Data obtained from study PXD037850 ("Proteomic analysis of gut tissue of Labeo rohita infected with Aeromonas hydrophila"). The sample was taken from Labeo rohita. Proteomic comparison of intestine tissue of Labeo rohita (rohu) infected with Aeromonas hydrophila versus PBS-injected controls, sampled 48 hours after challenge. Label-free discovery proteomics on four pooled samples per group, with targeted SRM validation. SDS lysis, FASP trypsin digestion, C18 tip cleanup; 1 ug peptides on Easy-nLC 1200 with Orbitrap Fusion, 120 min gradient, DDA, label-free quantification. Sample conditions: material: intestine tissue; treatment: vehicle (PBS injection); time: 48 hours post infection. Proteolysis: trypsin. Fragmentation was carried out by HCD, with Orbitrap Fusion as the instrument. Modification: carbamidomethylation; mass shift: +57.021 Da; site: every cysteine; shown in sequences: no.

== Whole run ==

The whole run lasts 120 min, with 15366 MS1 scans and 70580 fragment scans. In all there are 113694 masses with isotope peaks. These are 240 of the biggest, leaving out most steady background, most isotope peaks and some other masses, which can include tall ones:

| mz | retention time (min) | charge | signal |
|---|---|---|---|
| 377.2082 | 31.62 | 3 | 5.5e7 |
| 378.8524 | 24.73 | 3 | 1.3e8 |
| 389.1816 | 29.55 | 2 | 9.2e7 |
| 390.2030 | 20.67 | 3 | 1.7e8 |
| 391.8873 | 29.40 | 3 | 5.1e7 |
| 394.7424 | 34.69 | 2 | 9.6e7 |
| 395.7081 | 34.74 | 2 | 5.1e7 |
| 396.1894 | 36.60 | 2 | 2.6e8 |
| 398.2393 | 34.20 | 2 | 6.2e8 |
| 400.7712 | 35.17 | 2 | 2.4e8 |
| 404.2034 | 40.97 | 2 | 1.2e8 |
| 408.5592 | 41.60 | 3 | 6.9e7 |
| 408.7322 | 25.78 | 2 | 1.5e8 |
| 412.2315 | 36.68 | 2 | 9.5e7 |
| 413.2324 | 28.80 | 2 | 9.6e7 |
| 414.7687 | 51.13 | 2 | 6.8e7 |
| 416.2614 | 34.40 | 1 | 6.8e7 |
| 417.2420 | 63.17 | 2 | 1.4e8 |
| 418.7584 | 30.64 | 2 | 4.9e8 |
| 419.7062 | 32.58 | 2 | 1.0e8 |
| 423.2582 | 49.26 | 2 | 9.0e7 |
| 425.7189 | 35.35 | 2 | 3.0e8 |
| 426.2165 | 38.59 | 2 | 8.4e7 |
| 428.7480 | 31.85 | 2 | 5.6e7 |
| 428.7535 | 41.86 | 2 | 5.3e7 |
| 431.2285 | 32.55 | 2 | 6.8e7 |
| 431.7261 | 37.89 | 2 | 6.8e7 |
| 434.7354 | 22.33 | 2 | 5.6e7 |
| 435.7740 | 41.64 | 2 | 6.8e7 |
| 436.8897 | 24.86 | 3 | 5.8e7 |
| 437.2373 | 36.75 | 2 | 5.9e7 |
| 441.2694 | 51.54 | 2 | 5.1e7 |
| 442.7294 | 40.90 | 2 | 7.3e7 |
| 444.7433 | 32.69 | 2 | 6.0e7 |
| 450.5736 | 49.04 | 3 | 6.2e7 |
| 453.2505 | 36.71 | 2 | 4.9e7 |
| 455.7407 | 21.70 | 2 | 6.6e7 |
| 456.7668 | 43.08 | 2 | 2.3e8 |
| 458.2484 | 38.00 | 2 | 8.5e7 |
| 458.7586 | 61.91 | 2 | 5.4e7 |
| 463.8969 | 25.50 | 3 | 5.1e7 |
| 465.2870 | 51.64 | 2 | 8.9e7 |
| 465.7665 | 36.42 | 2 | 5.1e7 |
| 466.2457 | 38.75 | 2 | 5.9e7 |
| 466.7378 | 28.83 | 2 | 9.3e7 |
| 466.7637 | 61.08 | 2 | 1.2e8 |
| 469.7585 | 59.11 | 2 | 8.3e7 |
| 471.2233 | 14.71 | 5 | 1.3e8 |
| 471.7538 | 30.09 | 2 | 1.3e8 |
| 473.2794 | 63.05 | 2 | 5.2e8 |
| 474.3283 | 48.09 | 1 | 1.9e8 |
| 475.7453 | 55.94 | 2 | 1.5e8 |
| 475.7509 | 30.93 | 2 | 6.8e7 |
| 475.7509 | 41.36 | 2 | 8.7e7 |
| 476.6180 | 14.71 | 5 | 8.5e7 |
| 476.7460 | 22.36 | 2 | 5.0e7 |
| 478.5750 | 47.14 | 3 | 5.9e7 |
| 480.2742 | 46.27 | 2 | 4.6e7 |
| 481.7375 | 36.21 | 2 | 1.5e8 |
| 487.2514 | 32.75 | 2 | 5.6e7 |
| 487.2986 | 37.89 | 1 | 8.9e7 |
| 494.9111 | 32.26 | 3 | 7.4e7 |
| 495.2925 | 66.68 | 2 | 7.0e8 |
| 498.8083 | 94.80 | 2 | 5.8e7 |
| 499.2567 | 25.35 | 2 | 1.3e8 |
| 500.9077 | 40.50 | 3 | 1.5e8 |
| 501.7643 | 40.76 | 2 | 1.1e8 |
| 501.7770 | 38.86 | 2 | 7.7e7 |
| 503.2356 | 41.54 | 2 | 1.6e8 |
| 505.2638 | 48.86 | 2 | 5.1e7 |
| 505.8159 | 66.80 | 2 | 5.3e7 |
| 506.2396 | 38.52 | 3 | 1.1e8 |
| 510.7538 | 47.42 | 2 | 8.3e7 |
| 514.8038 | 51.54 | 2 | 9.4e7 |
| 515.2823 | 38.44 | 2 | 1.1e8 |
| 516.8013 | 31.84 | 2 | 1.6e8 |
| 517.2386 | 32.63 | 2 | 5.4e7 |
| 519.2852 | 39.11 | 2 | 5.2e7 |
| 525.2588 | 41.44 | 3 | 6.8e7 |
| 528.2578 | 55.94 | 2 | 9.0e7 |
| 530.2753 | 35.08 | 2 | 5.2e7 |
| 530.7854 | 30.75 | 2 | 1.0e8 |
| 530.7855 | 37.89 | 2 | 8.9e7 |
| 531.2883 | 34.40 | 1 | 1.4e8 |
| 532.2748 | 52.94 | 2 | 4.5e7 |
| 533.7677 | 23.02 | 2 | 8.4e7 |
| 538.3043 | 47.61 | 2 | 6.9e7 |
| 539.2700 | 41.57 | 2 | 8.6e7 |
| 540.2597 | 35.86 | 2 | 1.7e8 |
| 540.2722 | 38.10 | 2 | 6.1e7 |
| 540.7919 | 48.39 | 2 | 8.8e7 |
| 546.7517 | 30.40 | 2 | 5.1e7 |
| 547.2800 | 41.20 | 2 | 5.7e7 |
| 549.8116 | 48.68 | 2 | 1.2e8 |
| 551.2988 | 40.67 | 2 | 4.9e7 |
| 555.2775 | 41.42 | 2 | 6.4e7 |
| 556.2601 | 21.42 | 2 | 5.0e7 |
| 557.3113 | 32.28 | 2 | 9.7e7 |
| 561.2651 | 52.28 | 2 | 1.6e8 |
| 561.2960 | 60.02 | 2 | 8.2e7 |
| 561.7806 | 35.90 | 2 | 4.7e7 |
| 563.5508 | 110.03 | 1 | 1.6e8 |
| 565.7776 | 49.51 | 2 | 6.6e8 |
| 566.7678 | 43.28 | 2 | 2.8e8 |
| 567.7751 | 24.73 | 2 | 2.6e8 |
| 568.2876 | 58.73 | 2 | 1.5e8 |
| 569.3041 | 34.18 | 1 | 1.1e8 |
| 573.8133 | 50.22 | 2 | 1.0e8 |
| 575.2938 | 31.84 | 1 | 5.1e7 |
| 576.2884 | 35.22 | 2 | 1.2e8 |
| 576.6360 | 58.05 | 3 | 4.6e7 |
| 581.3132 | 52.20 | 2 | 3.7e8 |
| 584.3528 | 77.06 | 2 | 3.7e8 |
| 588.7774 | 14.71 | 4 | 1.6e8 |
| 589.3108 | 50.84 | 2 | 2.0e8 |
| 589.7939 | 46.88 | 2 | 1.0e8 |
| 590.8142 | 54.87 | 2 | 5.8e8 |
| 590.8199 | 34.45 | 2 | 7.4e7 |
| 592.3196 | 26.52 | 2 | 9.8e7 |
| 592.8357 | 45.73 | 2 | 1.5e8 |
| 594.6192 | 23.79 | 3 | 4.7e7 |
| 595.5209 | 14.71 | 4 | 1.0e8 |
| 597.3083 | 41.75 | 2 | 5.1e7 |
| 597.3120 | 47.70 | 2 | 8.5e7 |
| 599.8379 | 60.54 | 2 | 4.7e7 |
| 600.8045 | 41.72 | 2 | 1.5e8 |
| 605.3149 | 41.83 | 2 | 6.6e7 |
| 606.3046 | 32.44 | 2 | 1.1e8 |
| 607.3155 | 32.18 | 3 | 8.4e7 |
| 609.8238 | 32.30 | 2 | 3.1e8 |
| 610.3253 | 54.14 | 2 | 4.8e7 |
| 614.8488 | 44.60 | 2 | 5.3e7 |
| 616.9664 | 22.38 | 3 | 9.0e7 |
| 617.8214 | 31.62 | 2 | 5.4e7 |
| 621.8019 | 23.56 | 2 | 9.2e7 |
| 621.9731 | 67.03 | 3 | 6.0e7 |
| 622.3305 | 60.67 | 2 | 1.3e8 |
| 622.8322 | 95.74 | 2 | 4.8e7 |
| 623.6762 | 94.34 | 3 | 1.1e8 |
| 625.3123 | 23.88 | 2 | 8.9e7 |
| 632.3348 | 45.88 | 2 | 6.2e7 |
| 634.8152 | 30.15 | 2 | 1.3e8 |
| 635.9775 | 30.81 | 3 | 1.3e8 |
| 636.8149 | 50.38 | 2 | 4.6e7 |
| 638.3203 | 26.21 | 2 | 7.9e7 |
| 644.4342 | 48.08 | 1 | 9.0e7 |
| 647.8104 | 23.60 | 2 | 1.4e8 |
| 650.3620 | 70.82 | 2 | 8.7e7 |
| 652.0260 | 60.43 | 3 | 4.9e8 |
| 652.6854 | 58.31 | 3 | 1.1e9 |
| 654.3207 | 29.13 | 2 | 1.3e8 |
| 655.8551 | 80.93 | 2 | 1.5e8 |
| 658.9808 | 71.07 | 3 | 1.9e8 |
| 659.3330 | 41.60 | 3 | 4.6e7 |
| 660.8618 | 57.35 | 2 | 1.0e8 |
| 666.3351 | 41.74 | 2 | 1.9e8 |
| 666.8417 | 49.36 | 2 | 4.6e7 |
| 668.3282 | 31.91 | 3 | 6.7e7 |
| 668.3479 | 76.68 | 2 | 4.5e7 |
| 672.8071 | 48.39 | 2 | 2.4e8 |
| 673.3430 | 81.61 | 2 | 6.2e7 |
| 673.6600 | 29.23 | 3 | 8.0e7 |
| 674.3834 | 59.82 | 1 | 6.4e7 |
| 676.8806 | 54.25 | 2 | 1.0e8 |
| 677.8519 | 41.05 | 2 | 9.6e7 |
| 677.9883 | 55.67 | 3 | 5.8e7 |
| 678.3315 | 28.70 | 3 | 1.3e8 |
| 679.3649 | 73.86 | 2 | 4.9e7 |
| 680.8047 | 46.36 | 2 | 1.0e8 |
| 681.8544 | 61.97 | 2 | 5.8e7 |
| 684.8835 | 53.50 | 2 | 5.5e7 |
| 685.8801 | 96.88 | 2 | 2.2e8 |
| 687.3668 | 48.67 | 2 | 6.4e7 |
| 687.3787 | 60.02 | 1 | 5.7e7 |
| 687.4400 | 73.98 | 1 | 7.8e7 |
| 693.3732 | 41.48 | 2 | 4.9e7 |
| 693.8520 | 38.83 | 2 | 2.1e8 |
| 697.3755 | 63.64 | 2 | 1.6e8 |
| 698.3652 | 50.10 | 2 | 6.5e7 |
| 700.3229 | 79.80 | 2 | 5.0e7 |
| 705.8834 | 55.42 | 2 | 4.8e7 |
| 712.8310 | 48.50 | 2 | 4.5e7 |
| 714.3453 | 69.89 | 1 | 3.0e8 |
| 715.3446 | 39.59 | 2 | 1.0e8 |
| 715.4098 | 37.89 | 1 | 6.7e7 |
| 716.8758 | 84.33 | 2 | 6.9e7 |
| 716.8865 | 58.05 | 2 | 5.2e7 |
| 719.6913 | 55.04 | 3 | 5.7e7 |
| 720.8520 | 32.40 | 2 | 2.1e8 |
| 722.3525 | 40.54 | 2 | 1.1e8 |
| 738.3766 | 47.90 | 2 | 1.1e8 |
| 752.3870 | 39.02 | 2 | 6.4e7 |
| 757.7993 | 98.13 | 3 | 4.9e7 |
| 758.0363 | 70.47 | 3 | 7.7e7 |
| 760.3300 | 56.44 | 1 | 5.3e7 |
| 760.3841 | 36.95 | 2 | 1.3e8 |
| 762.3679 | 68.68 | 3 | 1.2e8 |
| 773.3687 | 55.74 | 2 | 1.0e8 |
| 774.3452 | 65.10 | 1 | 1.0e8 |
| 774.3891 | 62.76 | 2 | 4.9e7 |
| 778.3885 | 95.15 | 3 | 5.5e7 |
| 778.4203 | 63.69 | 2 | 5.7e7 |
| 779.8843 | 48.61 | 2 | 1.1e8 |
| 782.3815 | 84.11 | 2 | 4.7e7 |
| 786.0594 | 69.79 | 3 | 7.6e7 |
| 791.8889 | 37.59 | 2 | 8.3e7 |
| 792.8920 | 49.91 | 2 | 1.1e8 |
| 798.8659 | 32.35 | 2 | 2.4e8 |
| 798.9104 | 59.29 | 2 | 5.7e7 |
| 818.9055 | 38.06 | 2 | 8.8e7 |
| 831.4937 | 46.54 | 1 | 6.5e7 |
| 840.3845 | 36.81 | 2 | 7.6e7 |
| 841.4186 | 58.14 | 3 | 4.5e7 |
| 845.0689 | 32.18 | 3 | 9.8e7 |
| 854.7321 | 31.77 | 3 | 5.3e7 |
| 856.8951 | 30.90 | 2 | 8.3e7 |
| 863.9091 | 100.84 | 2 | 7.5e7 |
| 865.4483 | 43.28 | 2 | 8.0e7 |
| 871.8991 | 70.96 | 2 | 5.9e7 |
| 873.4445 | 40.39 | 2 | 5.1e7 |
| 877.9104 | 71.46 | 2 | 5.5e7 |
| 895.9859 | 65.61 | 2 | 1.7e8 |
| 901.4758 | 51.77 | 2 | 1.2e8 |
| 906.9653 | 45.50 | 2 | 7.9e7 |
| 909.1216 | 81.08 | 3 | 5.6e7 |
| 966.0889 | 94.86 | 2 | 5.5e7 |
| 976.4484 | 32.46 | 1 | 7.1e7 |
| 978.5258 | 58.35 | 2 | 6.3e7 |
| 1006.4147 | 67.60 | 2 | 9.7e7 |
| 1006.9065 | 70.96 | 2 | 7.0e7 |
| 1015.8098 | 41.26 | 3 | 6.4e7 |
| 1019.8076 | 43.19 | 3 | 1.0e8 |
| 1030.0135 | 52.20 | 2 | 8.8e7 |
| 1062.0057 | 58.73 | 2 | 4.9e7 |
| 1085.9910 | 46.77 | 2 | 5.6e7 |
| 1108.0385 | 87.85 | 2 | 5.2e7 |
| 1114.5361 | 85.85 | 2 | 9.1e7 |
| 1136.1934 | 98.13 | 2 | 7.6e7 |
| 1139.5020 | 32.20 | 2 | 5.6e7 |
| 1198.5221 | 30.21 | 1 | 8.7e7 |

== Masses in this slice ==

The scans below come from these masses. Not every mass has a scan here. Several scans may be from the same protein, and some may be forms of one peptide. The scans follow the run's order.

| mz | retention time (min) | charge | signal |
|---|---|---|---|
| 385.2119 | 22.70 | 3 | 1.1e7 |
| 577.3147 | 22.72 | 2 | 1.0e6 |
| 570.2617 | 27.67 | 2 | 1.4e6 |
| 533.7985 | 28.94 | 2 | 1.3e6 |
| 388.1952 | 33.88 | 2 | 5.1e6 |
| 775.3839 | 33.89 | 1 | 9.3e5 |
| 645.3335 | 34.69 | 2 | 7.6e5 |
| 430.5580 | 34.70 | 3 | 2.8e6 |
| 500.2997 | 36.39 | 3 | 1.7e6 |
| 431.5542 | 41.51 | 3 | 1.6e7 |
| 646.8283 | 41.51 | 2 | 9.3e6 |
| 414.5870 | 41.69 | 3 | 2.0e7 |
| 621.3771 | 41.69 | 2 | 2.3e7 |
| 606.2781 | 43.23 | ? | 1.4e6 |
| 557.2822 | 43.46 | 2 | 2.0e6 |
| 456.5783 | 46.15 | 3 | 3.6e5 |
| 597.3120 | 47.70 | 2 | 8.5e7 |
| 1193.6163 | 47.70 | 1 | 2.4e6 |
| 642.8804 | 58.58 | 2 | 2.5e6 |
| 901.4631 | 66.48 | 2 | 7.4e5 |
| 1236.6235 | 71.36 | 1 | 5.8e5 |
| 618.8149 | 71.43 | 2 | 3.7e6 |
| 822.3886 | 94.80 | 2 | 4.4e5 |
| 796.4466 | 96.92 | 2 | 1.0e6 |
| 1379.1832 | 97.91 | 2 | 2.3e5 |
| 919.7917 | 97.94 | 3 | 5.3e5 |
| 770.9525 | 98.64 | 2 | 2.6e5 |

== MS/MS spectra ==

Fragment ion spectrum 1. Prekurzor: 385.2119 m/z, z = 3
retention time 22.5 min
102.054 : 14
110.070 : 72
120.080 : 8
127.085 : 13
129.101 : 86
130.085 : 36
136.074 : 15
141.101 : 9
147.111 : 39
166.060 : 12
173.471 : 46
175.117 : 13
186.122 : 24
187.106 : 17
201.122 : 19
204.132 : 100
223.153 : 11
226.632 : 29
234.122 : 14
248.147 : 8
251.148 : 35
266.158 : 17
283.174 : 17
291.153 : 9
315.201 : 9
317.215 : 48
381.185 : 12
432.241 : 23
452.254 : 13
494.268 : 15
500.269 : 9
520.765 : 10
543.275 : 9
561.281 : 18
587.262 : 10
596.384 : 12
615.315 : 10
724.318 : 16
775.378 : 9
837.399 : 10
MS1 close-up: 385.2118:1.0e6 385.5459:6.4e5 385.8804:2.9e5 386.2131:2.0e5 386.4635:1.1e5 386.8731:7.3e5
Match: LHKDVEDLGK (99%)
From: Apolipo A-I (ROHU_010781, A0A498LRW2)
Assigned peaks:
ion	m/z
Imm-E	102.054
Imm-H	110.070
y(1)-H2O+	129.101
y(1)-NH3+	130.085
y(1)+	147.111
y(2)-H2O+	186.122
y(2)-NH3+	187.106
y(2)+	204.132
a(2)+	223.153
b(2)+	251.148
internal HK	266.158
y(3)+	317.215
internal HKD	381.185
y(4)+	432.241
b(4)+	494.268
y(9)++	520.765
y(5)-H2O+	543.275
y(5)+	561.281
y(7)+	775.378
b(7)+	837.399

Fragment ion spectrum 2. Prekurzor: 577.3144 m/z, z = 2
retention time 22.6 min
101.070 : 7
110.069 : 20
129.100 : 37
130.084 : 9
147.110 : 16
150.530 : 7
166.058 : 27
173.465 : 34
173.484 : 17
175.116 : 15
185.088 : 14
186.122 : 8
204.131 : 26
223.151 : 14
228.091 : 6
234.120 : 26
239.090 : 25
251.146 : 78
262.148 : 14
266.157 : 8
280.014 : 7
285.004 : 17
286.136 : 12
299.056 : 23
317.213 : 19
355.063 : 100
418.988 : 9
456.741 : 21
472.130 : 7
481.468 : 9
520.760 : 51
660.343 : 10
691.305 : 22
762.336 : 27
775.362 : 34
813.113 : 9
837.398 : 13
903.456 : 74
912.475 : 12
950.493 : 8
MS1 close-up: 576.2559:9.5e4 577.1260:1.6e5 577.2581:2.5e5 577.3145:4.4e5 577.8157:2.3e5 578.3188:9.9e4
Same neutral mass as scan 1, in a different charge state and at about the same time. Recurring here: that scan's b(2)+, b(7)+, y(1)+, y(2)+, y(3)+, y(7)+ and y(9)++.
Match: LHKDVEDLGK (90%)
From: Apolipo A-I (ROHU_010781, A0A498LRW2)
Assigned peaks:
ion	m/z
Imm-H	110.069
y(1)-H2O+	129.100
y(1)-NH3+	130.084
y(1)+	147.110
y(2)-H2O+	186.122
y(2)+	204.131
a(2)+	223.151
b(2)+	251.146
internal DLG	286.136
y(3)+	317.213
y(9)++	520.760
y(6)+	660.343
y(7)+	775.362
b(7)+	837.398
y(8)+	903.456

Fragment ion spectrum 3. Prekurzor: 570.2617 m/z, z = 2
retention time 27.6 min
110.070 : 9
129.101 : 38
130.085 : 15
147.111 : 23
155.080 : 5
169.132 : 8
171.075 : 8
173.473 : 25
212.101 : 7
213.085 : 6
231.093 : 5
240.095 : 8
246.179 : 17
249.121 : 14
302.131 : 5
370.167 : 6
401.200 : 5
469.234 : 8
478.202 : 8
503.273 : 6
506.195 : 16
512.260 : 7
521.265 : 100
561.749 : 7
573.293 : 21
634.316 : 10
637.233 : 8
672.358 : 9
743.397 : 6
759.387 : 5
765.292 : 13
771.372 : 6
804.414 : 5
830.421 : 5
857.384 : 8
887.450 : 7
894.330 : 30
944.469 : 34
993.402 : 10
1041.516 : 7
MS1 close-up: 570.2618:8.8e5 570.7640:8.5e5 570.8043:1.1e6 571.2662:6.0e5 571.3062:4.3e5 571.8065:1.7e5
Match: (-17.03)-QQEHMQEVK (99%)
From: Apolipo A-I (ROHU_010781, A0A498LRW2)
Assigned peaks:
ion	m/z
Imm-H	110.070
y(1)-H2O+	129.101
y(1)-NH3+	130.085
y(1)+	147.111
a(2)+	212.101
b(2)+	240.095
y(2)+	246.179
a(4)+	478.202
y(4)+	503.273
b(4)+	506.195
y(5)+	634.316
b(5)+	637.233
b(6)+	765.292
y(6)+	771.372
b(7)+	894.330
b(8)+	993.402
Looks chimeric with: VPGGSAVGGPNTK (2+), giving b(6)+ 469.234, y(6)+ 573.293, y(7)+ 672.358, y(8)+ 743.397, y(10)+ 887.450, y(11)+ 944.469, y(12)+ 1041.516

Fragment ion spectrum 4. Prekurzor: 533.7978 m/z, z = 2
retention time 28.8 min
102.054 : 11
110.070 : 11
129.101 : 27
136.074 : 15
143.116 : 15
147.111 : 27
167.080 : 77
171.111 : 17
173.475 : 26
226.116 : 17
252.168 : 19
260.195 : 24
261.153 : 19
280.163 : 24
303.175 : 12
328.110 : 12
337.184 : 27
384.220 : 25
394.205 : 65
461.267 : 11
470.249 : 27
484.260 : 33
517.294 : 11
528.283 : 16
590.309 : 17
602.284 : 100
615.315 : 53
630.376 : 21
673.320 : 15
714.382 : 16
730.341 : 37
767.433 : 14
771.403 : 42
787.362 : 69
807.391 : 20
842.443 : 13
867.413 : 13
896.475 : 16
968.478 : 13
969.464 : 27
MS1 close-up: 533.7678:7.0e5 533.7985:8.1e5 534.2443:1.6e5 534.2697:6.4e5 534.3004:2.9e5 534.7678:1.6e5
Match: VAEHIQELK (99%)
From: Apolipo A-I (ROHU_010781, A0A498LRW2)
Assigned peaks:
ion	m/z
Imm-E	102.054
Imm-H	110.070
y(1)-H2O+	129.101
a(2)+	143.116
y(1)+	147.111
b(2)+	171.111
y(2)+	260.195
y(6)++	384.220
y(8)++	484.260
y(4)+	517.294
y(5)+	630.376
y(6)+	767.433
b(7)+	807.391
y(7)+	896.475

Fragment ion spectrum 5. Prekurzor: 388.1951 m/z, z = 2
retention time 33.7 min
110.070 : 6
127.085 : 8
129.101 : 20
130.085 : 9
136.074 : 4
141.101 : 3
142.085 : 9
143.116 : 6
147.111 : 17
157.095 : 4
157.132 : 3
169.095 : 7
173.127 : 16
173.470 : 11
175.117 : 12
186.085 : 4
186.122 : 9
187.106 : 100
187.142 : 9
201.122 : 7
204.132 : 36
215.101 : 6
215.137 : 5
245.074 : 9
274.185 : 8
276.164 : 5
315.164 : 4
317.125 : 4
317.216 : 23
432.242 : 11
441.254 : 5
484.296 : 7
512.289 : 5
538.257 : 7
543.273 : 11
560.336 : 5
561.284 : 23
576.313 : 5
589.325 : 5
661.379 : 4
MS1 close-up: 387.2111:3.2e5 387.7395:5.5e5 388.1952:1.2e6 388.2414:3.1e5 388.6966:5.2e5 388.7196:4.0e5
Against scan 1, the neutral mass is about 378.24 Da lighter. Shared peaks include that scan's y(1)+, y(2)+, y(3)+, y(4)+ and y(5)+.
Match: DVEDLGK (95%)
From: Apolipo A-I (ROHU_010781, A0A498LRW2)
Assigned peaks:
ion	m/z
y(1)-H2O+	129.101
y(1)-NH3+	130.085
y(1)+	147.111
y(2)-H2O+	186.122
a(2)+	187.106
y(2)+	204.132
b(2)+	215.101
internal ED	245.074
y(3)+	317.216
y(4)+	432.242
y(5)-H2O+	543.273
y(5)+	561.284

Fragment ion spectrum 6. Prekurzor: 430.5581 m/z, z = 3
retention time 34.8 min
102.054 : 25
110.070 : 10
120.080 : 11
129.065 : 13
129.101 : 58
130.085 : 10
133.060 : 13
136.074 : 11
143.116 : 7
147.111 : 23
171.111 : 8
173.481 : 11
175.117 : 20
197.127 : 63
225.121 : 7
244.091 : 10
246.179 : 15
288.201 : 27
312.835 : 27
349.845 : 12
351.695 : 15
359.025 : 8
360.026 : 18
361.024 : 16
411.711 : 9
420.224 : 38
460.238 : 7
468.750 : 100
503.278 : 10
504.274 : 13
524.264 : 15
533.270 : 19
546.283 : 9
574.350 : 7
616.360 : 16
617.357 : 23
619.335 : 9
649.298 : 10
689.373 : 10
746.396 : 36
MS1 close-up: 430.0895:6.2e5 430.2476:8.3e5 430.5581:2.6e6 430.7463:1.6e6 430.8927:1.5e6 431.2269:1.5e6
Match: (-17.03)-QIEPHREELR (99%)
From: Apolipo A-I (ROHU_010781, A0A498LRW2)
Assigned peaks:
ion	m/z
Imm-E	102.054
Imm-H	110.070
y(1)+	175.117
a(2)+	197.127
b(2)+	225.121
y(2)+	288.201
y(7)+++	312.835
y(5)++	351.695
y(6)-NH3++	411.711
y(6)++	420.224
y(7)-NH3++	460.238
y(7)++	468.750
y(8)-H2O++	524.264
y(8)++	533.270
y(4)+	546.283
internal PHREE	649.298

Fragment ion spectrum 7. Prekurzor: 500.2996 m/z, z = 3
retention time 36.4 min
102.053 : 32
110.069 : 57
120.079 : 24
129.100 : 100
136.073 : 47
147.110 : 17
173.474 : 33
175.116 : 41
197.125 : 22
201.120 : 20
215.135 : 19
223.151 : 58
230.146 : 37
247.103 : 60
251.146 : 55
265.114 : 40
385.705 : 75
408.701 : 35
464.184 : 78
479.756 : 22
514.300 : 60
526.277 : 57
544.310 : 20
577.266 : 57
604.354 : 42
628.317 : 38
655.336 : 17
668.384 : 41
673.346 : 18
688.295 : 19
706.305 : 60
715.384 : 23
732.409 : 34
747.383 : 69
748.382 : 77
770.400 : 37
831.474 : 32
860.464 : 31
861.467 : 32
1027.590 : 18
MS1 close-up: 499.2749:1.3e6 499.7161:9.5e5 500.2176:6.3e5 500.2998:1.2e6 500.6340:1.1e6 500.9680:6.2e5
Match: unassigned

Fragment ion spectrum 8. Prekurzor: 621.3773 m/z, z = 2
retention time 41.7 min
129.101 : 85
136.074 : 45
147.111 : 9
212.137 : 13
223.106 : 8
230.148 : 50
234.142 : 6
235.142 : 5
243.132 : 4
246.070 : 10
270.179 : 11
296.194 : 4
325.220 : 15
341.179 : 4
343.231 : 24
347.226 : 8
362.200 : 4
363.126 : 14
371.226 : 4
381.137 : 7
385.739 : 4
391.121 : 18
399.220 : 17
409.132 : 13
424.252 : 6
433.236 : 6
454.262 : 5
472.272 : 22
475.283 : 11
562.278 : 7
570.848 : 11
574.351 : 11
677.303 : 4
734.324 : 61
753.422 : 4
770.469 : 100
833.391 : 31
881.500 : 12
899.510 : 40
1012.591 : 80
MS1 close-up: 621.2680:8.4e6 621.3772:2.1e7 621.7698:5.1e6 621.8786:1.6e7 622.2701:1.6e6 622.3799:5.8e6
Match: TKLEPVVQSLK (99%)
From: Apolipo A-I (ROHU_010781, A0A498LRW2)
Assigned peaks:
ion	m/z
y(1)-H2O+	129.101
y(1)+	147.111
b(2)-H2O+	212.137
b(2)+	230.148
internal LE	243.132
internal PVV	296.194
b(3)-H2O+	325.220
b(3)+	343.231
y(3)+	347.226
internal KLE	371.226
y(7)++	385.739
internal PVVQ	424.252
b(4)-H2O+	454.262
b(4)+	472.272
y(4)+	475.283
y(10)++	570.848
y(5)+	574.351
y(7)+	770.469
y(8)-H2O+	881.500
y(8)+	899.510
y(9)+	1012.591

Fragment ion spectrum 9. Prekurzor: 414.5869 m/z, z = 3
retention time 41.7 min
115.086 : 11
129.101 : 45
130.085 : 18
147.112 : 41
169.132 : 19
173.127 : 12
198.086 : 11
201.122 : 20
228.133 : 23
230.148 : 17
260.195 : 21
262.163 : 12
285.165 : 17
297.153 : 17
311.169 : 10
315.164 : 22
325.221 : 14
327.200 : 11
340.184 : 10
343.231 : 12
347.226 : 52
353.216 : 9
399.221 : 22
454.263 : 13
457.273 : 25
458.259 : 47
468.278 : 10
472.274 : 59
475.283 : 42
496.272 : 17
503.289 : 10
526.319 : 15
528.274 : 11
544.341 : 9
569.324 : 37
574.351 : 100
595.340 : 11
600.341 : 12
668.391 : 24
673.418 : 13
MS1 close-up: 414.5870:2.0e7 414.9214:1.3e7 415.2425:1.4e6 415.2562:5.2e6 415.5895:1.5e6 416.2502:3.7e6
Same neutral mass as scan 8, at another charge and at about the same time. Recurring here: that scan's b(2)+, b(3)+, b(4)+, y(1)+, y(3)+, y(4)+ and y(5)+.
Match: TKLEPVVQSLK (99%)
From: Apolipo A-I (ROHU_010781, A0A498LRW2)
Assigned peaks:
ion	m/z
y(1)-H2O+	129.101
y(1)-NH3+	130.085
y(1)+	147.112
internal SL-CO	173.127
internal SL	201.122
internal VQ	228.133
b(2)+	230.148
y(2)+	260.195
b(5)++	285.165
internal VQS-H2O	297.153
internal VQS	315.164
b(3)-H2O+	325.221
internal VVQ	327.200
internal LEP	340.184
b(3)+	343.231
y(3)+	347.226
b(4)-H2O+	454.263
y(4)-H2O+	457.273
y(4)-NH3+	458.259
internal KLEP	468.278
b(4)+	472.274
y(4)+	475.283
b(5)+	569.324
y(5)+	574.351
b(6)+	668.391
y(6)+	673.418

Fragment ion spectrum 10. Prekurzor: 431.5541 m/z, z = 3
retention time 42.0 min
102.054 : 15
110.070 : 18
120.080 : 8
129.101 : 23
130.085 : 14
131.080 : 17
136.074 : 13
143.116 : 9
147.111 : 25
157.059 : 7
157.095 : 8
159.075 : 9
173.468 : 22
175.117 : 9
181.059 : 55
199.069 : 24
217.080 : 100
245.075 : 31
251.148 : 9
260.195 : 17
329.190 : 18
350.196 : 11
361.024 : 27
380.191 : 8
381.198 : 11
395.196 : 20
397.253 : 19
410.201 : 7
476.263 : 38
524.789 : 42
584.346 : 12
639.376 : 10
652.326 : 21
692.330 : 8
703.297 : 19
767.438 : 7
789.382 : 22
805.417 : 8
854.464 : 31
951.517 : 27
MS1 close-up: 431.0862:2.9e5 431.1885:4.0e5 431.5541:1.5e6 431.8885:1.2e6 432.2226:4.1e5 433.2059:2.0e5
Match: DEPPSQLEHLK (99%)
From: Apolipo A-I (ROHU_010781, A0A498LRW2)
Assigned peaks:
ion	m/z
Imm-E	102.054
Imm-H	110.070
y(1)-H2O+	129.101
y(1)-NH3+	130.085
y(1)+	147.111
a(2)+	217.080
b(2)+	245.075
internal HL	251.148
y(2)+	260.195
y(9)+++	350.196
internal LEH	380.191
y(3)+	397.253
internal PPSQ	410.201
y(8)++	476.263
y(9)++	524.789
y(5)+	639.376
internal PPSQLE	652.326
internal PSQLEH	692.330
y(6)+	767.438
y(7)+	854.464
y(8)+	951.517

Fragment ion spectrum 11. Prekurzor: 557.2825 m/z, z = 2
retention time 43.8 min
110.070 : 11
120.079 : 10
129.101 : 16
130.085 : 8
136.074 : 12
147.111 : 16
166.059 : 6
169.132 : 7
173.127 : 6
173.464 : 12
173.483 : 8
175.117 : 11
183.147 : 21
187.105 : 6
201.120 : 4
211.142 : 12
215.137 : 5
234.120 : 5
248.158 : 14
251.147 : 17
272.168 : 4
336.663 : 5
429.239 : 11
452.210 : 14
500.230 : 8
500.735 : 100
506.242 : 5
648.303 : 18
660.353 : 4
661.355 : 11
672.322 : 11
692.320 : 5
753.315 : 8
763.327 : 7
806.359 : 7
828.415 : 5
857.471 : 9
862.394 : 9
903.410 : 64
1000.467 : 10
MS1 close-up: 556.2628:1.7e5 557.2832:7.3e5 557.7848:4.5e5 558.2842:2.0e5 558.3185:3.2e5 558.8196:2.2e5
Match: IPPNWEETK (99%)
From: Apolipo A-I (ROHU_010781, A0A498LRW2)
Assigned peaks:
ion	m/z
y(1)-H2O+	129.101
y(1)-NH3+	130.085
y(1)+	147.111
a(2)+	183.147
b(2)+	211.142
y(2)+	248.158
y(7)++	452.210
y(8)++	500.735
y(4)+	506.242
y(5)+	692.320
internal PPNWEE	753.315
y(6)+	806.359
y(7)+	903.410
y(8)+	1000.467

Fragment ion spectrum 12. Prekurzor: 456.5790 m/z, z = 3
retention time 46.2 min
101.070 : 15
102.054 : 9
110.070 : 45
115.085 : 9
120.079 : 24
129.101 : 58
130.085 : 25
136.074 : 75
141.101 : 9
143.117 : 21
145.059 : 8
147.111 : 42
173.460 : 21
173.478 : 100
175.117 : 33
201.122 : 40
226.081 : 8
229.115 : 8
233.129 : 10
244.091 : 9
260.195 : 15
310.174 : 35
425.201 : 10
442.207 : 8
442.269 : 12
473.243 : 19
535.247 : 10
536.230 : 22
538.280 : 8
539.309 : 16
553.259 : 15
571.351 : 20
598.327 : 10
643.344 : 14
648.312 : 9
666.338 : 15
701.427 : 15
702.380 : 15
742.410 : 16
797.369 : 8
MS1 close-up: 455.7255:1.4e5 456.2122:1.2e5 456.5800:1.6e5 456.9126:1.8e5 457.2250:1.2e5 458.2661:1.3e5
Match: AKLEPYIQDYK (99%)
From: Apolipo A-I (ROHU_010781, A0A498LRW2)
Assigned peaks:
ion	m/z
Imm-Q	101.070
Imm-E	102.054
y(1)-H2O+	129.101
y(1)-NH3+	130.085
Imm-Y	136.074
y(1)+	147.111
y(2)+	310.174
y(3)+	425.201
b(4)+	442.269
y(4)-H2O+	535.247
y(4)-NH3+	536.230
b(5)+	539.309
y(4)+	553.259
y(5)+	666.338
b(6)+	702.380

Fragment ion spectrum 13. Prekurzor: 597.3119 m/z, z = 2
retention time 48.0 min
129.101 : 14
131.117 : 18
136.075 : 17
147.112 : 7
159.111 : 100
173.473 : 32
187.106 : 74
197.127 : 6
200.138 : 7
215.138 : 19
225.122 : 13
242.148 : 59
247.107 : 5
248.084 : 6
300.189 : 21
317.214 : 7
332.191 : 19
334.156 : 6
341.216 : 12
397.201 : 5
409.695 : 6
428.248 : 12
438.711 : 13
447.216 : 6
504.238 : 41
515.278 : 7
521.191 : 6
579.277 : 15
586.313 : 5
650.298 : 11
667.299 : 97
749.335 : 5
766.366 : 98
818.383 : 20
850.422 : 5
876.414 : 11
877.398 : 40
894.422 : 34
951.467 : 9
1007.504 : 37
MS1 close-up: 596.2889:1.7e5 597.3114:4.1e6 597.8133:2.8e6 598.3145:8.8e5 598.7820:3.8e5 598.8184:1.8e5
Match: SVLQVYGDNAK (99%)
From: Apolipo A-I (ROHU_010781, A0A498LRW2)
Assigned peaks:
ion	m/z
y(1)-H2O+	129.101
Imm-Y	136.075
y(1)+	147.112
a(2)+	159.111
b(2)+	187.106
y(2)-H2O+	200.138
internal LQ	242.148
b(3)+	300.189
y(3)+	332.191
y(6)++	334.156
internal VLQ	341.216
b(4)+	428.248
y(8)-H2O++	438.711
y(4)+	447.216
y(5)+	504.238
y(6)+	667.299
y(7)-NH3+	749.335
y(7)+	766.366
y(8)-H2O+	876.414
y(8)-NH3+	877.398
y(8)+	894.422
y(9)+	1007.504

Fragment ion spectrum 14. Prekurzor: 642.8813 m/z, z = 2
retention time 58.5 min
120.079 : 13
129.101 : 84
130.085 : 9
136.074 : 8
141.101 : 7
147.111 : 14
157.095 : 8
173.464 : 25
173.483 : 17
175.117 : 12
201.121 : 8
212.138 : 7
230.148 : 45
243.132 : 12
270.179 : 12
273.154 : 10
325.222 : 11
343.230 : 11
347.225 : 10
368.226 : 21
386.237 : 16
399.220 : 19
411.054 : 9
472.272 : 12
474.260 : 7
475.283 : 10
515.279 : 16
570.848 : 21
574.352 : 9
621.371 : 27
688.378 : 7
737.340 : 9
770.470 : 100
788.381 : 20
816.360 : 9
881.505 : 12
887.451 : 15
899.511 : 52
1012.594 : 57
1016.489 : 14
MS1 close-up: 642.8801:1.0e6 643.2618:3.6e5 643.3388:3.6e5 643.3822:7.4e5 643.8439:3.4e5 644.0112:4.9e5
Compared with scan 8, the neutral mass is about 43.01 Da heavier. Recurring here: that scan's y(1)+, y(3)+, y(4)+, y(5)+, y(7)+, y(8)+, y(9)+ and y(10)++. Moved by the same mass: that scan's b(2)+ to 273.154, b(3)+ to 386.237, b(4)+ to 515.279.
Match: (+43.01)-TKLEPVVQSLK (90%)
From: Apolipo A-I (ROHU_010781, A0A498LRW2)
Assigned peaks:
ion	m/z
y(1)-H2O+	129.101
y(1)-NH3+	130.085
y(1)+	147.111
internal SL	201.121
internal LE	243.132
b(2)+	273.154
y(3)+	347.225
b(3)-H2O+	368.226
b(3)+	386.237
y(4)+	475.283
b(4)+	515.279
y(10)++	570.848
y(5)+	574.352
y(7)+	770.470
y(8)-H2O+	881.505
y(8)+	899.511
y(9)+	1012.594

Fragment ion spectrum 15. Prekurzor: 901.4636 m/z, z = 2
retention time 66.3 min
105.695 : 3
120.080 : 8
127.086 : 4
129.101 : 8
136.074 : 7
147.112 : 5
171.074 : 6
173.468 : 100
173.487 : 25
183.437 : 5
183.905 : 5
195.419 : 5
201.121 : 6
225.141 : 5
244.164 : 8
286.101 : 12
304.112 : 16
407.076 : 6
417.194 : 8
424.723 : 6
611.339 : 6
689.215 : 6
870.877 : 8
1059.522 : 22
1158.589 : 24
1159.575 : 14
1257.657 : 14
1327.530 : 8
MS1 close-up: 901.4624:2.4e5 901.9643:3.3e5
Match: STDIQVVGDDLTVTNPK (90%)
From: phosphopyruvate hydratase (H4Q32_012311, A0ABQ8MLK1)
Assigned peaks:
ion	m/z
y(1)-H2O+	129.101
y(1)+	147.112
b(2)-H2O+	171.074
y(2)+	244.164
b(3)-H2O+	286.101
b(3)+	304.112
b(4)+	417.194
y(10)+	1059.522
y(11)+	1158.589
y(12)+	1257.657

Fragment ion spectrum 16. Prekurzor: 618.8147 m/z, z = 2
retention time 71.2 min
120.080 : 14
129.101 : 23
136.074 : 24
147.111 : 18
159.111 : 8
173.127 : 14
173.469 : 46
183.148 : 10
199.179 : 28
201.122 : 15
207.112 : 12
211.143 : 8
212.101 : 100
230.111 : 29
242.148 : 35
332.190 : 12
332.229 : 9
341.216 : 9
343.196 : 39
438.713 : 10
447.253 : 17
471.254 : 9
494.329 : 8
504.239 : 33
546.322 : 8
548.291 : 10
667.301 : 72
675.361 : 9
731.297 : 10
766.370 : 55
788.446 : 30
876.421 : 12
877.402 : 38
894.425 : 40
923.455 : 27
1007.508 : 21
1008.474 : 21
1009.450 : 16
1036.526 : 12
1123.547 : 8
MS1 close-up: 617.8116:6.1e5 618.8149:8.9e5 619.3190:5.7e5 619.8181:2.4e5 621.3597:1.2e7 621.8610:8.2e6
Relative to scan 13, this peptide measures about 43.01 Da heavier. Shared peaks include that scan's y(1)+, y(3)+, y(5)+, y(6)+, y(7)+, y(8)+ and y(9)+. Moved by the same mass: that scan's b(2)+ to 230.111, b(3)+ to 343.196, b(4)+ to 471.254.
Match: (+43.01)-SVLQVYGDNAK (90%)
From: Apolipo A-I (ROHU_010781, A0A498LRW2)
Assigned peaks:
ion	m/z
y(1)-H2O+	129.101
Imm-Y	136.074
y(1)+	147.111
y(2)-NH3+	201.122
b(2)-H2O+	212.101
b(2)+	230.111
internal LQ	242.148
y(3)+	332.190
internal VLQ	341.216
b(3)+	343.196
y(8)-H2O++	438.713
b(4)+	471.254
y(5)+	504.239
y(6)+	667.301
y(7)+	766.370
y(8)-H2O+	876.421
y(8)-NH3+	877.402
y(8)+	894.425
y(9)+	1007.508

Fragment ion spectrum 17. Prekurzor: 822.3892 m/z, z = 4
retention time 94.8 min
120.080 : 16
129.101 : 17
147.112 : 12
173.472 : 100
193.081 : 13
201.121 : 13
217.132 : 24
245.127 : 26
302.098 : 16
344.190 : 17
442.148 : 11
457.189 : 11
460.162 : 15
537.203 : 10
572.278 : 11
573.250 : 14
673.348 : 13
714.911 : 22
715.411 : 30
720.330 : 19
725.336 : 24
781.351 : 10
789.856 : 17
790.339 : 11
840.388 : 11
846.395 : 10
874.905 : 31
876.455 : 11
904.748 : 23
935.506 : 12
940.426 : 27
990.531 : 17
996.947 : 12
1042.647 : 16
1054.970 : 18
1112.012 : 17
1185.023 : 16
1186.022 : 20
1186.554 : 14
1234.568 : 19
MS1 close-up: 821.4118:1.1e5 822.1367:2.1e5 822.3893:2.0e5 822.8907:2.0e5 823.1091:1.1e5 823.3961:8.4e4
Match: DGESALPFVFNDIMGLEAGESHGAHQEDIAK via the M+2 peak (90%)
From: Interferon-induced 44-like protein (ROHU_012419, A0A498LD04)
Assigned peaks:
ion	m/z
Imm-F	120.080
y(1)-H2O+	129.101
y(1)+	147.112
y(2)-NH3+	201.121
b(3)+	302.098
b(5)-H2O+	442.148
b(5)+	460.162
b(6)+	573.250
internal PFVFND	720.330
y(14)++	725.336
y(15)-NH3++	781.351
y(15)++	789.856
y(16)++	846.395
y(17)++	874.905
y(25)+++	904.748
y(18)++	940.426
y(22)++	1185.023
y(23)++	1234.568

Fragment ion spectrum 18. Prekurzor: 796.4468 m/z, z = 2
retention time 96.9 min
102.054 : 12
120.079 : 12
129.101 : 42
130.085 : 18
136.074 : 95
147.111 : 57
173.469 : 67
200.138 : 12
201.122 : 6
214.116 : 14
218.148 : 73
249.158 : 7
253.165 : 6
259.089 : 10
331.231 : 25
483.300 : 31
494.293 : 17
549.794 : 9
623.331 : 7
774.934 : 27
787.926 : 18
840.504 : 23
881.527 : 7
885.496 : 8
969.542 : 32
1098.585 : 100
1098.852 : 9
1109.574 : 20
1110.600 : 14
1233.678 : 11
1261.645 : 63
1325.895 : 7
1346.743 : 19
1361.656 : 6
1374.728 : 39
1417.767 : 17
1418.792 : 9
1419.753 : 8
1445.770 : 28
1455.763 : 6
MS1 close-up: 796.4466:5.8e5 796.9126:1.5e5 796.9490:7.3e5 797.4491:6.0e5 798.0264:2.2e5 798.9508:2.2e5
Match: (+43.01)-AVLRPFIEEYLAK (75%)
From: Apolipo A-I (ROHU_010781, A0A498LRW2), if the peptide is right
Assigned peaks:
ion	m/z
Imm-E	102.054
Imm-F	120.079
y(1)-H2O+	129.101
y(1)-NH3+	130.085
Imm-Y	136.074
y(1)+	147.111
y(2)-H2O+	200.138
y(2)-NH3+	201.122
b(2)+	214.116
y(2)+	218.148
internal EE	259.089
y(3)+	331.231
b(4)+	483.300
y(4)+	494.293
b(9)++	549.794
y(5)+	623.331
prec-NH3++	787.926
b(7)+	840.504
b(8)+	969.542
b(9)+	1098.585
y(9)+	1109.574
b(10)+	1261.645
b(11)+	1374.728
a(12)+	1417.767
b(12)+	1445.770

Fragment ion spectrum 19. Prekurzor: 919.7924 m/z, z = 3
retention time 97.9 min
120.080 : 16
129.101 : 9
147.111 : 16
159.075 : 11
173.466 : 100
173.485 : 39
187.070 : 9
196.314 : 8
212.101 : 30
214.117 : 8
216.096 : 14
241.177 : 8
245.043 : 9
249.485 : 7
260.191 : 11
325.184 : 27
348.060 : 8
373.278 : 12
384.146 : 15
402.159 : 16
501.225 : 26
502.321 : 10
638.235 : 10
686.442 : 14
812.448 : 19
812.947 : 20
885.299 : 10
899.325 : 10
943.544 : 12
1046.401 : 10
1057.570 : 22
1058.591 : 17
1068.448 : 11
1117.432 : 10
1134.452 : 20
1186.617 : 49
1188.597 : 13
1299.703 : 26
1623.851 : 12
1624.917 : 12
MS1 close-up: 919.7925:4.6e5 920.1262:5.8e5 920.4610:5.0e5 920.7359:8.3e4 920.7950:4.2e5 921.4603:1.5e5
Match: DATNVGDEGGFAPNILENQEALELLK (90%)
From: phosphopyruvate hydratase (H4Q32_012311, A0ABQ8MLK1)
Assigned peaks:
ion	m/z
Imm-F	120.080
y(1)-H2O+	129.101
y(1)+	147.111
a(2)+	159.075
b(2)+	187.070
internal PN	212.101
internal NV	214.117
internal TN	216.096
y(2)+	260.191
internal PNI	325.184
y(3)+	373.278
b(4)-H2O+	384.146
b(4)+	402.159
b(5)+	501.225
y(4)+	502.321
y(6)+	686.442
y(14)++	812.448
y(14)++ isotope	812.947
b(10)-NH3+	899.325
y(8)+	943.544
b(11)-NH3+	1046.401
y(9)+	1057.570
b(12)-NH3+	1117.432
b(12)+	1134.452
y(10)+	1186.617
y(11)+	1299.703
y(14)+	1623.851

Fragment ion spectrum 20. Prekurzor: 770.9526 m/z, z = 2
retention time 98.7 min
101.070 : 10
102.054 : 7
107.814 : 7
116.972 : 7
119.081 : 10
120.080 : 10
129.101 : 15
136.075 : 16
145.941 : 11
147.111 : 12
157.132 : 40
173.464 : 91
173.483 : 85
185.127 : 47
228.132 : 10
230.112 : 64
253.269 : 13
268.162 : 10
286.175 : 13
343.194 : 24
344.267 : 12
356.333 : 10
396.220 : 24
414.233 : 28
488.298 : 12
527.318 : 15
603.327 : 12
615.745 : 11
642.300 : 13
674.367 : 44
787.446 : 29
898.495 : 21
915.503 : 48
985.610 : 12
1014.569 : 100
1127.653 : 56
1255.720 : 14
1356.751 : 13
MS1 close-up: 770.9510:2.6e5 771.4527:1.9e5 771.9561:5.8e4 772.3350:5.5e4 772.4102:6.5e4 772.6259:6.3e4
Match: ALTQIVQIADDLLK (99%)
From: Interferon-induced 44-like protein (ROHU_012419, A0A498LD04)
Assigned peaks:
ion	m/z
Imm-Q	101.070
y(1)-H2O+	129.101
y(1)+	147.111
a(2)+	157.132
b(2)+	185.127
internal VQ	228.132
internal TQ	230.112
b(3)-H2O+	268.162
b(3)+	286.175
internal LTQ	343.194
b(4)-H2O+	396.220
b(4)+	414.233
y(4)+	488.298
b(5)+	527.318
y(5)+	603.327
y(6)+	674.367
y(7)+	787.446
y(8)-NH3+	898.495
y(8)+	915.503
y(9)+	1014.569
y(10)+	1127.653
y(11)+	1255.720
y(12)+	1356.751

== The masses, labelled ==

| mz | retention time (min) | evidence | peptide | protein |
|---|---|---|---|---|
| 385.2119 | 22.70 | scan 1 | LHKDVEDLGK | Apolipo A-I (A0A498LRW2) |
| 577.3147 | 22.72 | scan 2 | LHKDVEDLGK | Apolipo A-I (A0A498LRW2) |
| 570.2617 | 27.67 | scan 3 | (-17.03)-QQEHMQEVK | Apolipo A-I (A0A498LRW2) |
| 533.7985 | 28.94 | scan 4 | VAEHIQELK | Apolipo A-I (A0A498LRW2) |
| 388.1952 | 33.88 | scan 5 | DVEDLGK | Apolipo A-I (A0A498LRW2) |
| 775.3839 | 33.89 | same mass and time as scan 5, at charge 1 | DVEDLGK | Apolipo A-I (A0A498LRW2) |
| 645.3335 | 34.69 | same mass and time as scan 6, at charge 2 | (-17.03)-QIEPHREELR | Apolipo A-I (A0A498LRW2) |
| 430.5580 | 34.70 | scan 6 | (-17.03)-QIEPHREELR | Apolipo A-I (A0A498LRW2) |
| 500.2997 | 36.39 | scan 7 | unknown | - |
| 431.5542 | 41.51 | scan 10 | DEPPSQLEHLK | Apolipo A-I (A0A498LRW2) |
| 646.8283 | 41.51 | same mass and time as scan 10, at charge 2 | DEPPSQLEHLK | Apolipo A-I (A0A498LRW2) |
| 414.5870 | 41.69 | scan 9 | TKLEPVVQSLK | Apolipo A-I (A0A498LRW2) |
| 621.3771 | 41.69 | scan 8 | TKLEPVVQSLK | Apolipo A-I (A0A498LRW2) |
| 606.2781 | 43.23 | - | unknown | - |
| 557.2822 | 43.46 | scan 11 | IPPNWEETK | Apolipo A-I (A0A498LRW2) |
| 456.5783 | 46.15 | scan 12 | AKLEPYIQDYK | Apolipo A-I (A0A498LRW2) |
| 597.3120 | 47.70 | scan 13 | SVLQVYGDNAK | Apolipo A-I (A0A498LRW2) |
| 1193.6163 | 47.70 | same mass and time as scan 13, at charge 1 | SVLQVYGDNAK | Apolipo A-I (A0A498LRW2) |
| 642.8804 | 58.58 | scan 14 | (+43.01)-TKLEPVVQSLK | Apolipo A-I (A0A498LRW2) |
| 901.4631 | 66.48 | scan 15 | STDIQVVGDDLTVTNPK | phosphopyruvate hydratase (A0ABQ8MLK1) |
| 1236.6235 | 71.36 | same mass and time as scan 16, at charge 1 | (+43.01)-SVLQVYGDNAK | Apolipo A-I (A0A498LRW2) |
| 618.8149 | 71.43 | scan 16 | (+43.01)-SVLQVYGDNAK | Apolipo A-I (A0A498LRW2) |
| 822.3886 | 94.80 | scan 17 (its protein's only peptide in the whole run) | DGESALPFVFNDIMGLEAGESHGAHQEDIAK via the M+2 peak | Interferon-induced 44-like protein (A0A498LD04) (rests on one peptide) |
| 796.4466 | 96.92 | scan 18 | (+43.01)-AVLRPFIEEYLAK (uncertain) | Apolipo A-I (A0A498LRW2), if the peptide is right |
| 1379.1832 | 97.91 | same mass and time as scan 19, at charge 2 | DATNVGDEGGFAPNILENQEALELLK | phosphopyruvate hydratase (A0ABQ8MLK1) |
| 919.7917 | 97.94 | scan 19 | DATNVGDEGGFAPNILENQEALELLK | phosphopyruvate hydratase (A0ABQ8MLK1) |
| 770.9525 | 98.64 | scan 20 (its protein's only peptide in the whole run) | ALTQIVQIADDLLK | Interferon-induced 44-like protein (A0A498LD04) (rests on one peptide) |

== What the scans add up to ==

- Scans 1, 2, 3, 4, 5, 6, 8, 9, 10, 11, 12, 13, 14 and 16: 10 peptides of Apolipo A-I (ROHU_010781, A0A498LRW2). These scans cover residues 42-63, 121-140, 165-184, 187-195 and 209-228 of its 276 residues. Scan 18 may belong here too.
- Scans 15 and 19: 2 peptides of phosphopyruvate hydratase (H4Q32_012311, A0ABQ8MLK1). These scans cover residues 203-228 and 310-326 of its 433 residues.
- Scans 17 and 20: 2 peptides of Interferon-induced 44-like protein (ROHU_012419, A0A498LD04). These scans cover residues 126-156 and 294-307 of its 326 residues.